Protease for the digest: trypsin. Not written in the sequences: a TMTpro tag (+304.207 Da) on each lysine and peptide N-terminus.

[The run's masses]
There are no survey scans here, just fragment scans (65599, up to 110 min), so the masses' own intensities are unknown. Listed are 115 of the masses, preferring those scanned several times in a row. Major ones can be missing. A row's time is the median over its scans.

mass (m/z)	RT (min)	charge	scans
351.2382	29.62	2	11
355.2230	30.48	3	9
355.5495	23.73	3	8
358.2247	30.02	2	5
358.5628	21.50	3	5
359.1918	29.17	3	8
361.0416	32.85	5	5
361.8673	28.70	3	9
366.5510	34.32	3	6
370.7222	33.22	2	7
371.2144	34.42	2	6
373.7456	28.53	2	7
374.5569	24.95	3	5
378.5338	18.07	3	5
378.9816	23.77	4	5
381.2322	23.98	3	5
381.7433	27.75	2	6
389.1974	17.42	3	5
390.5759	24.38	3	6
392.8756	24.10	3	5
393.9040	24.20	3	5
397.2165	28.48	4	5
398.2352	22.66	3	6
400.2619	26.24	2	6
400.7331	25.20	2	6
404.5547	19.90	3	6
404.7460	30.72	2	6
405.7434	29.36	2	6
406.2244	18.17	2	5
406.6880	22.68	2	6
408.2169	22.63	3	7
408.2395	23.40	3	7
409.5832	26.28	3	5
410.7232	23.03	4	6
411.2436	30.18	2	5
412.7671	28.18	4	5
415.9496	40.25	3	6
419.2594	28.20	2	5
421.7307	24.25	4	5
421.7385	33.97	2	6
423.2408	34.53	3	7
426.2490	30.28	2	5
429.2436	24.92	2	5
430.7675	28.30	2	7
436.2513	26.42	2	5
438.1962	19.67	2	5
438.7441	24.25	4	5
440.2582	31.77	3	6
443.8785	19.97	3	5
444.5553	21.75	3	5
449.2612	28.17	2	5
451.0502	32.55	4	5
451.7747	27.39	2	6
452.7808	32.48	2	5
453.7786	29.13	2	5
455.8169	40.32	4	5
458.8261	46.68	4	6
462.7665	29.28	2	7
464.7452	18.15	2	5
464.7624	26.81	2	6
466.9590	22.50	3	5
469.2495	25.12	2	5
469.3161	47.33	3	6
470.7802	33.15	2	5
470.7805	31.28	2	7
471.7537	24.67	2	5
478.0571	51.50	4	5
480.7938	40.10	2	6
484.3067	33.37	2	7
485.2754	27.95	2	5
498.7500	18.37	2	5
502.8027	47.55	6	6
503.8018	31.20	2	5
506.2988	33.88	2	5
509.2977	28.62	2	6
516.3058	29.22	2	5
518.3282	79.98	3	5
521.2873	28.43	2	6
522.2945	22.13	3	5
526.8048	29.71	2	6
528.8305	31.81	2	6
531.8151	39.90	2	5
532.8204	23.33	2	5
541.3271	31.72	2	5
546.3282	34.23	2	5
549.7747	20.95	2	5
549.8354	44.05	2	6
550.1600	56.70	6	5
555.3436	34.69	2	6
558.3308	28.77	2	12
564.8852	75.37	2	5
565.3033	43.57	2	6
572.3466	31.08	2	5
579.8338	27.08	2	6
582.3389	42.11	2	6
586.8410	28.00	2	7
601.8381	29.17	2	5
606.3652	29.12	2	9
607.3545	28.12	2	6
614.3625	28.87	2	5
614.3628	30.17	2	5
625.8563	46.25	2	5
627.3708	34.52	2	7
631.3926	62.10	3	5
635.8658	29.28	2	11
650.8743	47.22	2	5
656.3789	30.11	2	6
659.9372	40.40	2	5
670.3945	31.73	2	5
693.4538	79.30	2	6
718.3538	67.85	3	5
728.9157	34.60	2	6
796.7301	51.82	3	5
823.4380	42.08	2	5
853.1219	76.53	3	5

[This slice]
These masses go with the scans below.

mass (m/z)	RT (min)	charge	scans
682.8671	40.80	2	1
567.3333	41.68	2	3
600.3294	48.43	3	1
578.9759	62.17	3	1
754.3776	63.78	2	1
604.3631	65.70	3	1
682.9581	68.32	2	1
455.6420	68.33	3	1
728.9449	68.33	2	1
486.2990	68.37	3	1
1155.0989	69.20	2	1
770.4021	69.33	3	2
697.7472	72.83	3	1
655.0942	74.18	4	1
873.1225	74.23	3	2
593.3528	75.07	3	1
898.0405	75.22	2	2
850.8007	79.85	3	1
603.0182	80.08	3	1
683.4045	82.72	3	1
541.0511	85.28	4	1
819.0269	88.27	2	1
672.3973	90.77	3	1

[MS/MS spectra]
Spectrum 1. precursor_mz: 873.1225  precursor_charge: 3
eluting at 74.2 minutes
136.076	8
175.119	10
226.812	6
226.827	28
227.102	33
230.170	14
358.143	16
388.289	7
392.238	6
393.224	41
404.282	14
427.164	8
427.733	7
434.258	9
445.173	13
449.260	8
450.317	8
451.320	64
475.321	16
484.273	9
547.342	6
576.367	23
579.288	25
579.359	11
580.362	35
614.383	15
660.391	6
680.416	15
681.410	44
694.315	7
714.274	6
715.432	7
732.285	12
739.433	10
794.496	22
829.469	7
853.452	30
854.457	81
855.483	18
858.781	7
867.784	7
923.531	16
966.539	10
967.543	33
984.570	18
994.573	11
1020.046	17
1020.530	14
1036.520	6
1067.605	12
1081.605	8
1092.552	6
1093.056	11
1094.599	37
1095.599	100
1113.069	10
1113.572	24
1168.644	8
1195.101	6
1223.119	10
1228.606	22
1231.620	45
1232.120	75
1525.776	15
Peptide matches:
1. ELVHNVALRVEETEDADAFR: 90%
Marked peaks:
- 175.12: y(1)
- 393.22: y(3)
- 579.29: y(5)
- 694.32: y(6)
- 1092.55: y(19)++
- 434.26: b(1)
- 547.34: b(2)
- 392.24: b(4)++
- 449.26: b(5)++
- 1067.61: b(7)
- 1020.05: b(15)++
- 1113.07: b(17)++
- 660.39: b(9)-NH3++
- 1093.06: y(19)++ isotope
- 1113.57: b(17)++ isotope

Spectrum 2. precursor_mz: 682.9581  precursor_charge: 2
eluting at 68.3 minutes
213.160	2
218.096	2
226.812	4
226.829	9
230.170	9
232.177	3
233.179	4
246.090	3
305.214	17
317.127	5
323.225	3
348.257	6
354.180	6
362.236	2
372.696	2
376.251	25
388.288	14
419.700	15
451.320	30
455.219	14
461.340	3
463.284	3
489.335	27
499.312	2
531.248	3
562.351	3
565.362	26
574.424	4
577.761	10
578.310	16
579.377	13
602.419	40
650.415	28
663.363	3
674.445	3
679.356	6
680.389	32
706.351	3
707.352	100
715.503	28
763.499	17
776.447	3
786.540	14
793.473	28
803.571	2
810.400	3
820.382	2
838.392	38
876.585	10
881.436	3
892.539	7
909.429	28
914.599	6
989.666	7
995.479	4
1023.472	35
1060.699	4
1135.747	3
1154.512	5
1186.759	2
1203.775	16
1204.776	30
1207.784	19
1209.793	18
Peptide matches:
1. ALLIAQK: 99%
Marked peaks:
- 451.32: y(1)
- 579.38: y(2)
- 650.42: y(3)
- 763.50: y(4)
- 876.59: y(5)
- 989.67: y(6)
- 376.25: b(1)
- 489.34: b(2)
- 602.42: b(3)
- 715.50: b(4)
- 786.54: b(5)
- 914.60: b(6)
- 562.35: y(2)-NH3
- 348.26: a(1)
- 461.34: a(2)
- 574.42: a(3)
- 674.45: p-NH3++
- 305.21: intact tag
Further peaks fit a co-eluting peptide: GTDEMANMVIDNK (3+, m/z 682.69): b(2) 463.28, y(2) 565.36, b(3) 578.31, y(3) 680.39, b(4) 707.35, y(4) 793.47, b(5) 838.39, y(5) 892.54, b(6) 909.43, b(7) 1023.47, b(8) 1154.51

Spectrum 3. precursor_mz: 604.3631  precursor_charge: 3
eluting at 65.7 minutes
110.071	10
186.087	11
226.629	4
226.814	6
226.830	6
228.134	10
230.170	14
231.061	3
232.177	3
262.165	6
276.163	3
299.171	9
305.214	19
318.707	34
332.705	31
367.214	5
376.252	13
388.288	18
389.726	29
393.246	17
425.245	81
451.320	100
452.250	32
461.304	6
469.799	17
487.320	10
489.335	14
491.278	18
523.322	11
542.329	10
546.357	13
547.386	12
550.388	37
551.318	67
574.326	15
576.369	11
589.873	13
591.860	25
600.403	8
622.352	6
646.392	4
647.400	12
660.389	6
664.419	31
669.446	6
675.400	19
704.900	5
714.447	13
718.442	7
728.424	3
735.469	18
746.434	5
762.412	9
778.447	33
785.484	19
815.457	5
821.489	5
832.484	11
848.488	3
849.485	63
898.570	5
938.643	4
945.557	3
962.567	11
Peptide matches:
1. M[Oxidation]VINALNANVK: 99%
Marked peaks:
- 451.32: y(1)
- 550.39: y(2)
- 735.47: y(4)
- 452.25: b(1)
- 551.32: b(2)
- 778.45: b(4)
- 849.49: b(5)
- 962.57: b(6)
- 647.40: y(3)-NH3
- 718.44: y(4)-NH3
- 832.48: y(5)-NH3
- 487.32: b(2)-CH4SO
- 600.40: b(3)-CH4SO
- 646.39: b(3)-H2O
- 714.45: b(4)-CH4SO
- 785.48: b(5)-CH4SO
- 898.57: b(6)-CH4SO
- 523.32: a(2)
- 821.49: a(5)
- 186.09: int(NA)
- 228.13: int(IN)
- 299.17: int(INA)
- 305.21: intact tag

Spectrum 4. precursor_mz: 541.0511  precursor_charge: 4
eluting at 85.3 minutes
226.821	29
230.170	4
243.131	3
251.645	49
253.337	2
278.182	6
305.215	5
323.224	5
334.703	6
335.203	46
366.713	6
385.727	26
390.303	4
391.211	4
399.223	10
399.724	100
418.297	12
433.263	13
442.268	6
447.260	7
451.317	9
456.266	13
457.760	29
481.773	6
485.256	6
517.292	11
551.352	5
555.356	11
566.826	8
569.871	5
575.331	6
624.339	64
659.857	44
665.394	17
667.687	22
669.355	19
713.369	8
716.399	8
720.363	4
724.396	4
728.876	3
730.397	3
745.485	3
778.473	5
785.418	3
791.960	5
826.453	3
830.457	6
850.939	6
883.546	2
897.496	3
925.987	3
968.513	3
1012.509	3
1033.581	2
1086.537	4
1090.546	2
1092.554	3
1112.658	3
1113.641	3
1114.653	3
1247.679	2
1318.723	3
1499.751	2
Peptide matches:
1. RMLQEAVDALLDNGRR: 99%
Marked peaks:
- 251.65: y(4)++
- 730.40: y(6)
- 457.76: y(8)++
- 728.88: y(13)++
- 785.42: y(14)++
- 850.94: y(15)++
- 481.77: b(5)++
- 1033.58: b(6)
- 517.29: b(6)++
- 566.83: b(7)++
- 1247.68: b(8)
- 624.34: b(8)++
- 659.86: b(9)++
- 716.40: b(10)++
- 830.46: b(12)++
- 485.26: y(4)-NH3
- 243.13: y(4)-NH3++
- 713.37: y(6)-NH3
- 826.45: y(7)-NH3
- 897.50: y(8)-NH3
- 1012.51: y(9)-NH3
- 720.36: y(13)-NH3++
- 575.33: b(2)-NH3
- 399.22: int(VDAL)
- 305.22: intact tag

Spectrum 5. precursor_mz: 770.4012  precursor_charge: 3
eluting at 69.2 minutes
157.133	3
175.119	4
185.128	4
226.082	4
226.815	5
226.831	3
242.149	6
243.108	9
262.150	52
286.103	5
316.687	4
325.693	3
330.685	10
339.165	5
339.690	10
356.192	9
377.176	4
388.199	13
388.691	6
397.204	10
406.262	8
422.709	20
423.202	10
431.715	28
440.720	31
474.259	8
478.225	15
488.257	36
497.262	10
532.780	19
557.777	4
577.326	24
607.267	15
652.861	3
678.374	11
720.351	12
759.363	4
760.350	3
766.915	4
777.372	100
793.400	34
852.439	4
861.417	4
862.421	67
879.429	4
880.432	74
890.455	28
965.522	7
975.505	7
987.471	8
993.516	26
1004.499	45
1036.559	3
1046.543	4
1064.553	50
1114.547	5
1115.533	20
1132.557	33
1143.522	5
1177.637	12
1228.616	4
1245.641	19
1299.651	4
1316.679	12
Peptide matches:
1. TGNTDSLALQNIGLETDSR: 99%
Marked peaks:
- 175.12: y(1)
- 262.15: y(2)
- 377.18: y(3)
- 478.23: y(4)
- 607.27: y(5)
- 720.35: y(6)
- 777.37: y(7)
- 890.46: y(8)
- 1004.50: y(9)
- 1132.56: y(10)
- 1245.64: y(11)
- 1316.68: y(12)
- 406.26: b(1)
- 577.33: b(3)
- 678.37: b(4)
- 793.40: b(5)
- 880.43: b(6)
- 993.52: b(7)
- 1064.55: b(8)
- 1177.64: b(9)
- 759.36: y(7)-H2O
- 760.35: y(7)-NH3
- 987.47: y(9)-NH3
- 1114.55: y(10)-H2O
- 1115.53: y(10)-NH3
- 557.78: y(10)-H2O++
- 1228.62: y(11)-NH3
- 1299.65: y(12)-NH3
- 862.42: b(6)-H2O
- 975.51: b(7)-H2O
- 1046.54: b(8)-H2O
- 852.44: a(6)
- 965.52: a(7)
- 1036.56: a(8)
- 157.13: int(LA-CO)
- 185.13: int(LA)
- 242.15: int(LQ)
- 243.11: int(QN)
- 356.19: int(LQN)

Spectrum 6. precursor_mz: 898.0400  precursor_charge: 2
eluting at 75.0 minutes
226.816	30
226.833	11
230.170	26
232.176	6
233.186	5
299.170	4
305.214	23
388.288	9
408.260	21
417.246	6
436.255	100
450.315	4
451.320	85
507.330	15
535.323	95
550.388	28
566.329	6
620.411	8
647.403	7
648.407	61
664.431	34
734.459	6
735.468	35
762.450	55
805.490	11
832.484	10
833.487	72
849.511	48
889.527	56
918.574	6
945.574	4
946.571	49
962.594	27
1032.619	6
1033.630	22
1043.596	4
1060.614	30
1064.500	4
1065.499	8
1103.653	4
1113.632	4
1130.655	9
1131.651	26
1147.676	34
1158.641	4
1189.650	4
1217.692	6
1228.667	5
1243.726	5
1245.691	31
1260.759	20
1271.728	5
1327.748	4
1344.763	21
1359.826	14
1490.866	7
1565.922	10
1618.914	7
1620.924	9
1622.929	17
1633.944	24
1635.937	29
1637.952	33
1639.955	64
Against scan 3, this peptide measures about 16.00 Da lighter. The peaks in common include scan 3's y(1), y(2) and y(4). Moved by the same mass: scan 3's b(1) to 436.26, b(2) to 535.32, b(4) to 762.45, b(5) to 833.49, b(6) to 946.57.
Peptide matches:
1. MVINALNANVK: 99%
Marked peaks:
- 451.32: y(1)
- 550.39: y(2)
- 664.43: y(3)
- 735.47: y(4)
- 849.51: y(5)
- 962.59: y(6)
- 1033.63: y(7)
- 1147.68: y(8)
- 1260.76: y(9)
- 1359.83: y(10)
- 436.26: b(1)
- 535.32: b(2)
- 648.41: b(3)
- 762.45: b(4)
- 833.49: b(5)
- 946.57: b(6)
- 1060.61: b(7)
- 1131.65: b(8)
- 1245.69: b(9)
- 1344.76: b(10)
- 647.40: y(3)-NH3
- 832.48: y(5)-NH3
- 945.57: y(6)-NH3
- 1130.66: y(8)-NH3
- 1243.73: y(9)-NH3
- 1043.60: b(7)-NH3
- 1113.63: b(8)-H2O
- 1228.67: b(9)-NH3
- 408.26: a(1)
- 507.33: a(2)
- 620.41: a(3)
- 734.46: a(4)
- 805.49: a(5)
- 918.57: a(6)
- 1032.62: a(7)
- 1103.65: a(8)
- 1217.69: a(9)
- 889.53: p-NH3++
- 299.17: int(INA)
- 305.21: intact tag

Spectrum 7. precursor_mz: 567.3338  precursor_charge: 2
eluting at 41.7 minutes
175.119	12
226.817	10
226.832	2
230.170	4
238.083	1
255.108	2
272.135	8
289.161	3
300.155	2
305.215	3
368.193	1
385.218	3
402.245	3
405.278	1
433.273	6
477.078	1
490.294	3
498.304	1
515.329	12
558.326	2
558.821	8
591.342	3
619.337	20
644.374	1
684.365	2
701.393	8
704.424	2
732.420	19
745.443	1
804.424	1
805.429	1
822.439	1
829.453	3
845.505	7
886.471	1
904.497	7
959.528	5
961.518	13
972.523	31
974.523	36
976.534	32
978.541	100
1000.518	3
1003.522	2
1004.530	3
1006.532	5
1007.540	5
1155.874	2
Peptide matches:
1. QGELLNR: 99%
Marked peaks:
- 175.12: y(1)
- 289.16: y(2)
- 402.25: y(3)
- 515.33: y(4)
- 644.37: y(5)
- 701.39: y(6)
- 433.27: b(1)
- 490.29: b(2)
- 619.34: b(3)
- 732.42: b(4)
- 845.51: b(5)
- 272.14: y(2)-NH3
- 385.22: y(3)-NH3
- 498.30: y(4)-NH3
- 684.37: y(6)-NH3
- 405.28: a(1)
- 591.34: a(3)
- 704.42: a(4)
- 558.33: p-H2O++
- 558.82: p-NH3++
- 300.16: int(GEL)
- 305.22: intact tag

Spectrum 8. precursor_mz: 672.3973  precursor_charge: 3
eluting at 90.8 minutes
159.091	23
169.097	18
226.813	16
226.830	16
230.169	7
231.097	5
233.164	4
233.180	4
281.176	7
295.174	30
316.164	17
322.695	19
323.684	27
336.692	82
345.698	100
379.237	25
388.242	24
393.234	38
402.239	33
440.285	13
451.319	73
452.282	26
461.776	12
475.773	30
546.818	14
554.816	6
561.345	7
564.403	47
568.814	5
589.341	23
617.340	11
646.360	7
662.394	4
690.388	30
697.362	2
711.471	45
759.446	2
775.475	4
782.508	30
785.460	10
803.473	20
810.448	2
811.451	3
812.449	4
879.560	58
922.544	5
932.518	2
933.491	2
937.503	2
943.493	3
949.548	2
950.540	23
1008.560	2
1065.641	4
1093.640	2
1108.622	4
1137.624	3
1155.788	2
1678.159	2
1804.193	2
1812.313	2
Peptide matches:
1. FHTIFWPAFLK: 99%
Marked peaks:
- 451.32: y(1)
- 564.40: y(2)
- 711.47: y(3)
- 782.51: y(4)
- 879.56: y(5)
- 440.29: y(5)++
- 1065.64: y(6)
- 452.28: b(1)
- 589.34: b(2)
- 295.17: b(2)++
- 690.39: b(3)
- 345.70: b(3)++
- 803.47: b(4)
- 402.24: b(4)++
- 950.54: b(5)
- 475.77: b(5)++
- 568.81: b(6)++
- 617.34: b(7)++
- 336.69: b(3)-H2O++
- 785.46: b(4)-H2O
- 393.23: b(4)-H2O++
- 561.35: a(2)
- 662.39: a(3)
- 775.48: a(4)
- 922.54: a(5)
- 169.10: int(PA)
- 316.16: int(PAF)
- 159.09: W immonium

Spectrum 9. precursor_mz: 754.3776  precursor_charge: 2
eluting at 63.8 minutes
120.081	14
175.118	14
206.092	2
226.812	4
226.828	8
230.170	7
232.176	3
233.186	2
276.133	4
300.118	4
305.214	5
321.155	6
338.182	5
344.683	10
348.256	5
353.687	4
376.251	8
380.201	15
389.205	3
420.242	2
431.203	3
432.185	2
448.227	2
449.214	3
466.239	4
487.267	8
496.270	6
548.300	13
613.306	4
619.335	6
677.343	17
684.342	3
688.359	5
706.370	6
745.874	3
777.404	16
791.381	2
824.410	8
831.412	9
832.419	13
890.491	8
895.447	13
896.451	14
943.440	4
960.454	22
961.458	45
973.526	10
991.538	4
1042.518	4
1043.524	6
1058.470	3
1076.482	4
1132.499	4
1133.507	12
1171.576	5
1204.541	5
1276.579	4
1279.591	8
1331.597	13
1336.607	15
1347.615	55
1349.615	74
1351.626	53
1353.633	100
Peptide matches:
1. AGDEFAFQYR: 99%
Marked peaks:
- 175.12: y(1)
- 338.18: y(2)
- 466.24: y(3)
- 613.31: y(4)
- 684.34: y(5)
- 831.41: y(6)
- 960.45: y(7)
- 1132.50: y(9)
- 376.25: b(1)
- 548.30: b(3)
- 677.34: b(4)
- 824.41: b(5)
- 895.45: b(6)
- 1042.52: b(7)
- 321.16: y(2)-NH3
- 448.23: y(3)-H2O
- 449.21: y(3)-NH3
- 348.26: a(1)
- 120.08: F immonium
- 305.21: intact tag
- 896.45: b(6) isotope

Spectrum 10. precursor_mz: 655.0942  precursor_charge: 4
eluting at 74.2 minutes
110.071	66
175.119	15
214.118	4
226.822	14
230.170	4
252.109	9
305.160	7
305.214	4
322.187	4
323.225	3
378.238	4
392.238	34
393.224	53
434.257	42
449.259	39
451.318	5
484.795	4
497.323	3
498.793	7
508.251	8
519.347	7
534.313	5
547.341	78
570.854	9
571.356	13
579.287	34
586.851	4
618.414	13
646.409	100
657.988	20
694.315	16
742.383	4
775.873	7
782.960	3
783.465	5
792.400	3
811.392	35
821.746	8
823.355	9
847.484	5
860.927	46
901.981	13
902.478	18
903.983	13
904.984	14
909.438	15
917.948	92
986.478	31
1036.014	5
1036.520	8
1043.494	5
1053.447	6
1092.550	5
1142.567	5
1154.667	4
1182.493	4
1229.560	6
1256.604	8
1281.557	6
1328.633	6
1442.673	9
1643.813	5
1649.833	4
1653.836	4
Same neutral mass as scan 1, in a different charge state and at about the same time. Shared peaks include scan 1's b(2), b(4)++, b(5)++, y(1), y(3), y(5), y(6) and y(19)++.
Peptide matches:
1. ELVHNVALRVEETEDADAFR: 99%
Marked peaks:
- 175.12: y(1)
- 322.19: y(2)
- 393.22: y(3)
- 508.25: y(4)
- 579.29: y(5)
- 694.32: y(6)
- 823.36: y(7)
- 1053.45: y(9)
- 1182.49: y(10)
- 1281.56: y(11)
- 775.87: y(13)++
- 811.39: y(14)++
- 860.93: y(15)++
- 917.95: y(16)++
- 986.48: y(17)++
- 657.99: y(17)+++
- 1036.01: y(18)++
- 1092.55: y(19)++
- 434.26: b(1)
- 547.34: b(2)
- 646.41: b(3)
- 783.47: b(4)
- 392.24: b(4)++
- 449.26: b(5)++
- 498.79: b(6)++
- 534.31: b(7)++
- 782.96: b(11)++
- 847.48: b(12)++
- 742.38: b(17)+++
- 305.16: y(2)-NH3
- 909.44: y(16)-NH3++
- 519.35: a(2)
- 618.41: a(3)
- 214.12: int(NV)
- 252.11: int(HN)
- 110.07: H immonium
- 305.21: intact tag
- 1036.52: y(18)++ isotope

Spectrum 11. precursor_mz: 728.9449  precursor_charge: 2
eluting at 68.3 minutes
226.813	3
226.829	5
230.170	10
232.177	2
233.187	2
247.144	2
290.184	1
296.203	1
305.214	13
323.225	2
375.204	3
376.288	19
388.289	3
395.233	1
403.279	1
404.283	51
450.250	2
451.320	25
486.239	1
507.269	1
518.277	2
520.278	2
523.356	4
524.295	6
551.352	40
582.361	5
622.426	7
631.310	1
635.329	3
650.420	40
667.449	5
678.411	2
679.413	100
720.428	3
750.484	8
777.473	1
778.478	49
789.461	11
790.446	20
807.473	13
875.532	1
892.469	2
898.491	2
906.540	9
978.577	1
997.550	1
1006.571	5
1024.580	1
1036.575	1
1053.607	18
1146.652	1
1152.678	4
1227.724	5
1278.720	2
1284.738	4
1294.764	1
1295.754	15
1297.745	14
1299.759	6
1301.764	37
Peptide matches:
1. VFVQPMK: 99%
Marked peaks:
- 451.32: y(1)
- 582.36: y(2)
- 679.41: y(3)
- 807.47: y(4)
- 906.54: y(5)
- 1053.61: y(6)
- 404.28: b(1)
- 551.35: b(2)
- 650.42: b(3)
- 778.48: b(4)
- 875.53: b(5)
- 1006.57: b(6)
- 789.46: y(4)-H2O
- 790.45: y(4)-NH3
- 1036.58: y(6)-NH3
- 376.29: a(1)
- 523.36: a(2)
- 622.43: a(3)
- 750.48: a(4)
- 978.58: a(6)
- 720.43: p-NH3++
- 247.14: int(FV)
- 375.20: int(FVQ)
- 305.21: intact tag

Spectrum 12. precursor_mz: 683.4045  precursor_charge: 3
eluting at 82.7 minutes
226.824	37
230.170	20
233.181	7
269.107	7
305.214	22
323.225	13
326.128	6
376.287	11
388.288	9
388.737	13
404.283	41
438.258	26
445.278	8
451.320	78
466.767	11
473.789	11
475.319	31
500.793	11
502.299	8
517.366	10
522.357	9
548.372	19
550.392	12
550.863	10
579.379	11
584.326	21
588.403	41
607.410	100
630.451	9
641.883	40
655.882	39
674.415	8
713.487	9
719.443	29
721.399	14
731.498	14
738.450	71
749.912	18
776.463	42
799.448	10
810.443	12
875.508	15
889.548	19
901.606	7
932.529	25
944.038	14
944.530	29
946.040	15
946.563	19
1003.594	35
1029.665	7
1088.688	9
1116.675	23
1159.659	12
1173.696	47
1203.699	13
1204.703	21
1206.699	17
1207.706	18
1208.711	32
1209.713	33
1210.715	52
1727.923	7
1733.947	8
Peptide matches:
1. VAIMGLGGLGHMGVK: 99%
Marked peaks:
- 451.32: y(1)
- 550.39: y(2)
- 607.41: y(3)
- 738.45: y(4)
- 875.51: y(5)
- 438.26: y(5)++
- 932.53: y(6)
- 466.77: y(6)++
- 1159.66: y(9)
- 404.28: b(1)
- 475.32: b(2)
- 588.40: b(3)
- 719.44: b(4)
- 776.46: b(5)
- 889.55: b(6)
- 946.56: b(7)
- 1003.59: b(8)
- 1116.68: b(9)
- 1173.70: b(10)
- 655.88: b(11)++
- 721.40: b(12)++
- 749.91: b(13)++
- 799.45: b(14)++
- 376.29: a(1)
- 1088.69: a(9)
- 269.11: int(HM)
- 326.13: int(GHM)
- 305.21: intact tag

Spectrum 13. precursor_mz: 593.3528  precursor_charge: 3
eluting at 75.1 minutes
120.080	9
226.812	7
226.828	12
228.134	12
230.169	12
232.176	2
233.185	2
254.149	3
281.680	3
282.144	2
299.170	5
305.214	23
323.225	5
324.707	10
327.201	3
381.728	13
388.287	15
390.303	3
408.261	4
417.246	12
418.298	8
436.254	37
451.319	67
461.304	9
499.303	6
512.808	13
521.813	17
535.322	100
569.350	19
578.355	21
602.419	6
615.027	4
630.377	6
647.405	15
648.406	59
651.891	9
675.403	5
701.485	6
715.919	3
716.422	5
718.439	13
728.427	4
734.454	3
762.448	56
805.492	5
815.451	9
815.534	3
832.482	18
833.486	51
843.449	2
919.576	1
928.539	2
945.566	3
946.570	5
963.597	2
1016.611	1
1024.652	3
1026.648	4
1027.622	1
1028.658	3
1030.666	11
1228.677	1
Compared with scan 6, this peptide measures about 17.03 Da lighter. Shared peaks include that scan's b(1), b(2), b(3), b(4), b(5), b(6) and y(1). Shifted by that mass: scan 6's b(9) to 1228.68, y(3) to 647.41, y(4) to 718.44, y(5) to 832.48, y(6) to 945.57.
Peptide matches:
1. MVINALNAN[Ammonia-loss]VK: 75%
Marked peaks:
- 451.32: y(1)
- 647.41: y(3)
- 718.44: y(4)
- 832.48: y(5)
- 945.57: y(6)
- 1016.61: y(7)
- 436.25: b(1)
- 535.32: b(2)
- 648.41: b(3)
- 762.45: b(4)
- 833.49: b(5)
- 946.57: b(6)
- 1228.68: b(9)
- 630.38: y(3)-NH3
- 815.45: y(5)-NH3
- 928.54: y(6)-NH3
- 408.26: a(1)
- 734.45: a(4)
- 805.49: a(5)
- 228.13: int(IN)
- 299.17: int(INA)
- 327.20: int(VIN)
- 305.21: intact tag

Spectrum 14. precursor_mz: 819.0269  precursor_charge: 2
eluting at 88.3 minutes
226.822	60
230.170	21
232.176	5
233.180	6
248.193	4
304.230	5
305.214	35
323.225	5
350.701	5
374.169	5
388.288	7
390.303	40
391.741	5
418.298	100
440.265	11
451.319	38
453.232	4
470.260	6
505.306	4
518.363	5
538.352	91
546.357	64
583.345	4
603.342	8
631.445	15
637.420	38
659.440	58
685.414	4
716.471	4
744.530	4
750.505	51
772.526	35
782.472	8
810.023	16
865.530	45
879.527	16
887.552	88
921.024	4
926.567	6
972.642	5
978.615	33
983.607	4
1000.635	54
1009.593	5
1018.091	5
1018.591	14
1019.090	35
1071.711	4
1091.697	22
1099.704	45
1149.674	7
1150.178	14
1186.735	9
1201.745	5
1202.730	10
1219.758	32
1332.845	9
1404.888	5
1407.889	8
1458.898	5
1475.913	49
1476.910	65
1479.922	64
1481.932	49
Peptide matches:
1. IQLLDLVSK: 99%
Marked peaks:
- 451.32: y(1)
- 538.35: y(2)
- 637.42: y(3)
- 750.51: y(4)
- 865.53: y(5)
- 978.62: y(6)
- 1091.70: y(7)
- 1219.76: y(8)
- 418.30: b(1)
- 546.36: b(2)
- 659.44: b(3)
- 772.53: b(4)
- 887.55: b(5)
- 1000.64: b(6)
- 1099.70: b(7)
- 1186.74: b(8)
- 1201.75: y(8)-H2O
- 1202.73: y(8)-NH3
- 983.61: b(6)-NH3
- 390.30: a(1)
- 518.36: a(2)
- 631.45: a(3)
- 744.53: a(4)
- 972.64: a(6)
- 1071.71: a(7)
- 810.02: p-H2O++
- 470.26: int(QLLD)
- 305.21: intact tag

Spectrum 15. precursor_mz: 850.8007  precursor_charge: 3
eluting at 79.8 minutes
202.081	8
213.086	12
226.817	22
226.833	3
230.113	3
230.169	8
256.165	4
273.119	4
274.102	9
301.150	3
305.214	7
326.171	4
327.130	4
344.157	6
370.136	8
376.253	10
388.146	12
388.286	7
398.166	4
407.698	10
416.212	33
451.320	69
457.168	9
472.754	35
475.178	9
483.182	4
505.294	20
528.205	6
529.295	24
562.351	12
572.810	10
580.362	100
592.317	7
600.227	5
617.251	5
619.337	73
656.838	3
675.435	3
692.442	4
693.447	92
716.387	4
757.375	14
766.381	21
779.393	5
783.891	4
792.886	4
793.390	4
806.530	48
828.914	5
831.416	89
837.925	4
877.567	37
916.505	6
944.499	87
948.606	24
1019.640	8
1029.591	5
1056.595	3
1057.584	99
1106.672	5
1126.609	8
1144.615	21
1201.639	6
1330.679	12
Peptide matches:
1. AENPDLISGENSAAALLEK: 99%
Marked peaks:
- 451.32: y(1)
- 580.36: y(2)
- 693.45: y(3)
- 806.53: y(4)
- 877.57: y(5)
- 948.61: y(6)
- 1019.64: y(7)
- 1106.67: y(8)
- 376.25: b(1)
- 505.29: b(2)
- 619.34: b(3)
- 716.39: b(4)
- 831.42: b(5)
- 944.50: b(6)
- 1057.58: b(7)
- 1144.62: b(8)
- 1201.64: b(9)
- 1330.68: b(10)
- 562.35: y(2)-H2O
- 675.44: y(3)-H2O
- 1126.61: b(8)-H2O
- 916.51: a(6)
- 1029.59: a(7)
- 202.08: int(NS)
- 213.09: int(PD)
- 230.11: int(SAA)
- 256.17: int(AAL)
- 273.12: int(NSA)
- 274.10: int(SGE)
- 301.15: int(SAAA)
- 326.17: int(PDL)
- 327.13: int(NPD)
- 344.16: int(NSAA)
- 388.15: int(SGEN)
- 305.21: intact tag

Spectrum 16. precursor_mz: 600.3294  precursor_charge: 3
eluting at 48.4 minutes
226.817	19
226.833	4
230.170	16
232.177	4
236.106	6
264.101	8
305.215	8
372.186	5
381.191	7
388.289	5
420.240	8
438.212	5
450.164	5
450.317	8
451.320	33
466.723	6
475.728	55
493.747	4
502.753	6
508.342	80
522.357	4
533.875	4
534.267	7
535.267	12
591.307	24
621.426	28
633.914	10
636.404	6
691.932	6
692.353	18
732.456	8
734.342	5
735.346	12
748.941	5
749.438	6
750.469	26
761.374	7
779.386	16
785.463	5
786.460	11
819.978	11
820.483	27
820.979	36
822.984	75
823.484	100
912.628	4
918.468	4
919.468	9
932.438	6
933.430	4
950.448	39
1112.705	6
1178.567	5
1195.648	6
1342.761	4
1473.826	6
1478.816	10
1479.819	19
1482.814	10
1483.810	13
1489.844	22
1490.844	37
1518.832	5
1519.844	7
Peptide matches:
1. NGDTSNGVELGK: 99%
Marked peaks:
- 451.32: y(1)
- 508.34: y(2)
- 621.43: y(3)
- 750.47: y(4)
- 591.31: b(3)
- 692.35: b(4)
- 779.39: b(5)
- 950.45: b(7)
- 1178.57: b(9)
- 732.46: y(4)-H2O
- 761.37: b(5)-H2O
- 932.44: b(7)-H2O
- 933.43: b(7)-NH3
- 305.22: intact tag

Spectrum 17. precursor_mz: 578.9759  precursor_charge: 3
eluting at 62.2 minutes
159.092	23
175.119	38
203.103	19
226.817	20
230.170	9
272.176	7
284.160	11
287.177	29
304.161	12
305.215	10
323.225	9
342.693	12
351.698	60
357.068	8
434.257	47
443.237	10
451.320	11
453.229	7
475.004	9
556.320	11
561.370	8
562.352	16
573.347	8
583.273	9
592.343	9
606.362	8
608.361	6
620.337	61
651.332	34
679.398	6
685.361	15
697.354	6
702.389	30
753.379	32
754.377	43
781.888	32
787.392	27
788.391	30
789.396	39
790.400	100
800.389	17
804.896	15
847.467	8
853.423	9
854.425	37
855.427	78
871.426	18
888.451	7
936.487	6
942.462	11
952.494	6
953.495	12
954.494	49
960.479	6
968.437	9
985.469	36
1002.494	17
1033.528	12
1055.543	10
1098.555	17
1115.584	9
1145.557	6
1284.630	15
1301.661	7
Peptide matches:
1. EWLNADELRER: 99%
Marked peaks:
- 175.12: y(1)
- 304.16: y(2)
- 573.35: y(4)
- 287.18: y(4)++
- 702.39: y(5)
- 351.70: y(5)++
- 888.45: y(7)
- 1002.49: y(8)
- 1115.58: y(9)
- 1301.66: y(10)
- 651.33: y(10)++
- 434.26: b(1)
- 620.34: b(2)
- 847.47: b(4)
- 1033.53: b(6)
- 443.24: y(3)-NH3
- 556.32: y(4)-NH3
- 685.36: y(5)-NH3
- 342.69: y(5)-H2O++
- 800.39: y(6)-NH3
- 871.43: y(7)-NH3
- 985.47: y(8)-NH3
- 1098.56: y(9)-NH3
- 1284.63: y(10)-NH3
- 592.34: a(2)
- 159.09: W immonium
- 305.22: intact tag

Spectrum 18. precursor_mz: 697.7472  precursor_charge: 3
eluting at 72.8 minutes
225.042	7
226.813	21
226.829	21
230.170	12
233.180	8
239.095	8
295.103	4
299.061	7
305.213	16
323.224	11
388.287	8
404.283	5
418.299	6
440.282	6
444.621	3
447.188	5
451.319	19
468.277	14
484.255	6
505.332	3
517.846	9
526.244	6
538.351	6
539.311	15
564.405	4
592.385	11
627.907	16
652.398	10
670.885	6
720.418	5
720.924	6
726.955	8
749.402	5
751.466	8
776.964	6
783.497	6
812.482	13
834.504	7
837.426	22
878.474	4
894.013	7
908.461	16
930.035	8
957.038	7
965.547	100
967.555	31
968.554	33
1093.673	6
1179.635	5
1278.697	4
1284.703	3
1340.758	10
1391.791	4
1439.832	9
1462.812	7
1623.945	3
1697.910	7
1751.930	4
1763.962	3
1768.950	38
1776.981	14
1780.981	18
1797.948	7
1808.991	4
Peptide matches:
1. YAIVKAPTIYMGR: 99%
Marked peaks:
- 526.24: y(4)
- 837.43: y(7)
- 908.46: y(8)
- 1340.76: y(9)
- 670.89: y(9)++
- 1439.83: y(10)
- 720.42: y(10)++
- 776.96: y(11)++
- 1623.95: y(12)
- 812.48: y(12)++
- 468.28: b(1)
- 539.31: b(2)
- 652.40: b(3)
- 751.47: b(4)
- 592.39: b(5)++
- 627.91: b(6)++
- 726.96: b(8)++
- 783.50: b(9)++
- 440.28: a(1)
- 305.21: intact tag
- 720.92: y(10)++ isotope

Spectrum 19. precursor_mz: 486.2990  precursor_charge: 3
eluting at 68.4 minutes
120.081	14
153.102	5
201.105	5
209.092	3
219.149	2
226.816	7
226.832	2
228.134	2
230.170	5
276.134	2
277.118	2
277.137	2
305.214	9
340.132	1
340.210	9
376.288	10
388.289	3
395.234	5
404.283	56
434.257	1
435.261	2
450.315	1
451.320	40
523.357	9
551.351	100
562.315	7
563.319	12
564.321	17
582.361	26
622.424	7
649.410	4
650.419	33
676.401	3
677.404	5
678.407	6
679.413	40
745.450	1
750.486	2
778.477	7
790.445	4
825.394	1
The same neutral mass as scan 11, in a different charge state and at about the same time. Shared peaks include scan 11's b(1), b(2), b(3), b(4), y(1), y(2) and y(3).
Peptide matches:
1. VFVQPMK: 98%
Marked peaks:
- 451.32: y(1)
- 582.36: y(2)
- 679.41: y(3)
- 340.21: y(3)++
- 404.28: b(1)
- 551.35: b(2)
- 650.42: b(3)
- 778.48: b(4)
- 790.45: y(4)-NH3
- 376.29: a(1)
- 523.36: a(2)
- 622.42: a(3)
- 750.49: a(4)
- 228.13: int(VQ)
- 120.08: F immonium
- 305.21: intact tag

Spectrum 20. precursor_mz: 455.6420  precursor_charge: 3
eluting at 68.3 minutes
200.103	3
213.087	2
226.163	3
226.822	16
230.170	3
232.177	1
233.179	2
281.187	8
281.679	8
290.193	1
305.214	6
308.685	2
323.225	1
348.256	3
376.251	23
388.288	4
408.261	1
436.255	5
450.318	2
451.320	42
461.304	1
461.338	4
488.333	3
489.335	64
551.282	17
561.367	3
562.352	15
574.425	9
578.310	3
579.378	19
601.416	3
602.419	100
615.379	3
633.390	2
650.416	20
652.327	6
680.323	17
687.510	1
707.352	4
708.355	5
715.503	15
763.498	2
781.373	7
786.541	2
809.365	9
Same neutral mass as scan 2, in a different charge state and at about the same time. Recurring here: scan 2's b(2), b(3), b(4), b(5), y(1), y(2), y(3) and y(4).
Peptide matches:
1. ALLIAQK: 99%
Marked peaks:
- 451.32: y(1)
- 226.16: y(1)++
- 579.38: y(2)
- 290.19: y(2)++
- 650.42: y(3)
- 763.50: y(4)
- 376.25: b(1)
- 489.34: b(2)
- 602.42: b(3)
- 715.50: b(4)
- 786.54: b(5)
- 561.37: y(2)-H2O
- 562.35: y(2)-NH3
- 281.68: y(2)-NH3++
- 633.39: y(3)-NH3
- 348.26: a(1)
- 461.34: a(2)
- 574.43: a(3)
- 687.51: a(4)
- 200.10: int(AQ)
- 305.21: intact tag

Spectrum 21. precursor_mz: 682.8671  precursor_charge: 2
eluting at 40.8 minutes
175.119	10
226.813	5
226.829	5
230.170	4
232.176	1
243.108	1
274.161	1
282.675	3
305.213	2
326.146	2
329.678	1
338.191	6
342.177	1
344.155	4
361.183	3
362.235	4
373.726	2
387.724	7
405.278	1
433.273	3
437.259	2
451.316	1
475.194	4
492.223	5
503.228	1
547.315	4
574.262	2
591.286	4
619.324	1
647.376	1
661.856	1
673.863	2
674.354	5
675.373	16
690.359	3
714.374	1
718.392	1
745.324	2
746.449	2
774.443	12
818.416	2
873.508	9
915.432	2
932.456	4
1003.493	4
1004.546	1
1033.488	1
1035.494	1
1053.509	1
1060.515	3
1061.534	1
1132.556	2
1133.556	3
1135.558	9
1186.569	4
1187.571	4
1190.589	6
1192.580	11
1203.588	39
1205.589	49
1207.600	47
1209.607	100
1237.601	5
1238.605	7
Peptide matches:
1. GANQVVMGER: 99%
Marked peaks:
- 175.12: y(1)
- 361.18: y(3)
- 492.22: y(4)
- 591.29: y(5)
- 690.36: y(6)
- 818.42: y(7)
- 932.46: y(8)
- 1003.49: y(9)
- 362.24: b(1)
- 433.27: b(2)
- 547.32: b(3)
- 675.37: b(4)
- 774.44: b(5)
- 873.51: b(6)
- 1004.55: b(7)
- 344.16: y(3)-NH3
- 475.19: y(4)-NH3
- 574.26: y(5)-NH3
- 915.43: y(8)-NH3
- 405.28: a(2)
- 647.38: a(4)
- 746.45: a(5)
- 673.86: p-H2O++
- 674.35: p-NH3++
- 342.18: int(NQV)
- 305.21: intact tag

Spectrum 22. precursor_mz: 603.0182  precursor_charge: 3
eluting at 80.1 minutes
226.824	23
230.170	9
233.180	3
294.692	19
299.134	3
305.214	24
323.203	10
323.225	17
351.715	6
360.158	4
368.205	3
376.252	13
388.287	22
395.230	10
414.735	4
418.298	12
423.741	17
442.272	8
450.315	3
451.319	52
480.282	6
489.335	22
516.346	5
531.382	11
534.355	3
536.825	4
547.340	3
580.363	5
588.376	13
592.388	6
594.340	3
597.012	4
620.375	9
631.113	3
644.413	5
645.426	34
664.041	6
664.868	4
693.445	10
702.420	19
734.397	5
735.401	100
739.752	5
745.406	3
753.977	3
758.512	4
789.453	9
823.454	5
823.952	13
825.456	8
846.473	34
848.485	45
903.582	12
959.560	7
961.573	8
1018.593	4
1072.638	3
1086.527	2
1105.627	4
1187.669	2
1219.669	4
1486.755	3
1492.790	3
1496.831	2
Peptide matches:
1. ALMDLLGSGGHK: 99%
Marked peaks:
- 451.32: y(1)
- 588.38: y(2)
- 294.69: y(2)++
- 323.20: y(3)++
- 702.42: y(4)
- 351.72: y(4)++
- 789.45: y(5)
- 395.23: y(5)++
- 846.47: y(6)
- 423.74: y(6)++
- 959.56: y(7)
- 480.28: y(7)++
- 1072.64: y(8)
- 536.83: y(8)++
- 1187.67: y(9)
- 594.34: y(9)++
- 376.25: b(1)
- 489.34: b(2)
- 620.38: b(3)
- 735.40: b(4)
- 848.49: b(5)
- 961.57: b(6)
- 1018.59: b(7)
- 1105.63: b(8)
- 1219.67: b(10)
- 414.74: y(6)-H2O++
- 597.01: p-H2O+++
- 360.16: int(LMD)
- 305.21: intact tag

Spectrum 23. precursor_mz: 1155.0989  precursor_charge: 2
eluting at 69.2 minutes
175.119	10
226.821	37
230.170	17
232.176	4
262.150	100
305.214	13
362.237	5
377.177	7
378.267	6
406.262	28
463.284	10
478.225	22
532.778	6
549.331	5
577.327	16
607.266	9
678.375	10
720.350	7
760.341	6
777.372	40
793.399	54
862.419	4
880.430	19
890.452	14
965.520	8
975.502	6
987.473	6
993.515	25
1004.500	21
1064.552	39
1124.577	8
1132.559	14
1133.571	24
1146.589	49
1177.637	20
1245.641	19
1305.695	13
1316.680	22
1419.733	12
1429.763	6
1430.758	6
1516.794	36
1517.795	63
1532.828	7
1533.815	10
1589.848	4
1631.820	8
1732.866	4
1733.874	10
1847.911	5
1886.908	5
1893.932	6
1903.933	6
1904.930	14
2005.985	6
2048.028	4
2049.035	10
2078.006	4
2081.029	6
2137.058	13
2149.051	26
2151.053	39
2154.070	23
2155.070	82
Same neutral mass as scan 5, at another charge and at about the same time. The peaks in common include that scan's y(5), y(6), y(7), y(8), y(9), y(10), y(11) and y(12).
Peptide matches:
1. TGNTDSLALQNIGLETDSR: 99%
Marked peaks:
- 175.12: y(1)
- 262.15: y(2)
- 377.18: y(3)
- 478.23: y(4)
- 607.27: y(5)
- 720.35: y(6)
- 777.37: y(7)
- 890.45: y(8)
- 1004.50: y(9)
- 1132.56: y(10)
- 1245.64: y(11)
- 1316.68: y(12)
- 1429.76: y(13)
- 1516.79: y(14)
- 1631.82: y(15)
- 1732.87: y(16)
- 1903.93: y(18)
- 406.26: b(1)
- 463.28: b(2)
- 577.33: b(3)
- 678.38: b(4)
- 793.40: b(5)
- 880.43: b(6)
- 993.52: b(7)
- 1064.55: b(8)
- 1177.64: b(9)
- 1305.70: b(10)
- 1419.73: b(11)
- 1532.83: b(12)
- 1589.85: b(13)
- 2048.03: b(17)
- 760.34: y(7)-NH3
- 987.47: y(9)-NH3
- 1886.91: y(18)-NH3
- 862.42: b(6)-H2O
- 975.50: b(7)-H2O
- 378.27: a(1)
- 549.33: a(3)
- 965.52: a(7)
- 1146.59: p-NH3++
- 305.21: intact tag
- 1430.76: y(13) isotope
- 1517.80: y(14) isotope

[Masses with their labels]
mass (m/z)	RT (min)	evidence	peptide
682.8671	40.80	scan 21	GANQVVMGER
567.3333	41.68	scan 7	QGELLNR
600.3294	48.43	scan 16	NGDTSNGVELGK
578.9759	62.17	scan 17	EWLNADELRER
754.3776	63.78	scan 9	AGDEFAFQYR
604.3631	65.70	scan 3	M[Oxidation]VINALNANVK
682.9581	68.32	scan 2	ALLIAQK
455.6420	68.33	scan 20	ALLIAQK
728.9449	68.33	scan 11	VFVQPMK
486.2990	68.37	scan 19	VFVQPMK
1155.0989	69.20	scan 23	TGNTDSLALQNIGLETDSR
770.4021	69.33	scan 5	TGNTDSLALQNIGLETDSR
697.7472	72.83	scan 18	YAIVKAPTIYMGR
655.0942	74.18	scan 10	ELVHNVALRVEETEDADAFR
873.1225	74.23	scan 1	ELVHNVALRVEETEDADAFR
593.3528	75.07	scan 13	MVINALNAN[Ammonia-loss]VK (uncertain)
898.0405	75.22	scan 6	MVINALNANVK
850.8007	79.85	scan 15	AENPDLISGENSAAALLEK
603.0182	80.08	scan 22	ALMDLLGSGGHK
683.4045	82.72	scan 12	VAIMGLGGLGHMGVK
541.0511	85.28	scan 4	RMLQEAVDALLDNGRR
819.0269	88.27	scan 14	IQLLDLVSK
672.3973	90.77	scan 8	FHTIFWPAFLK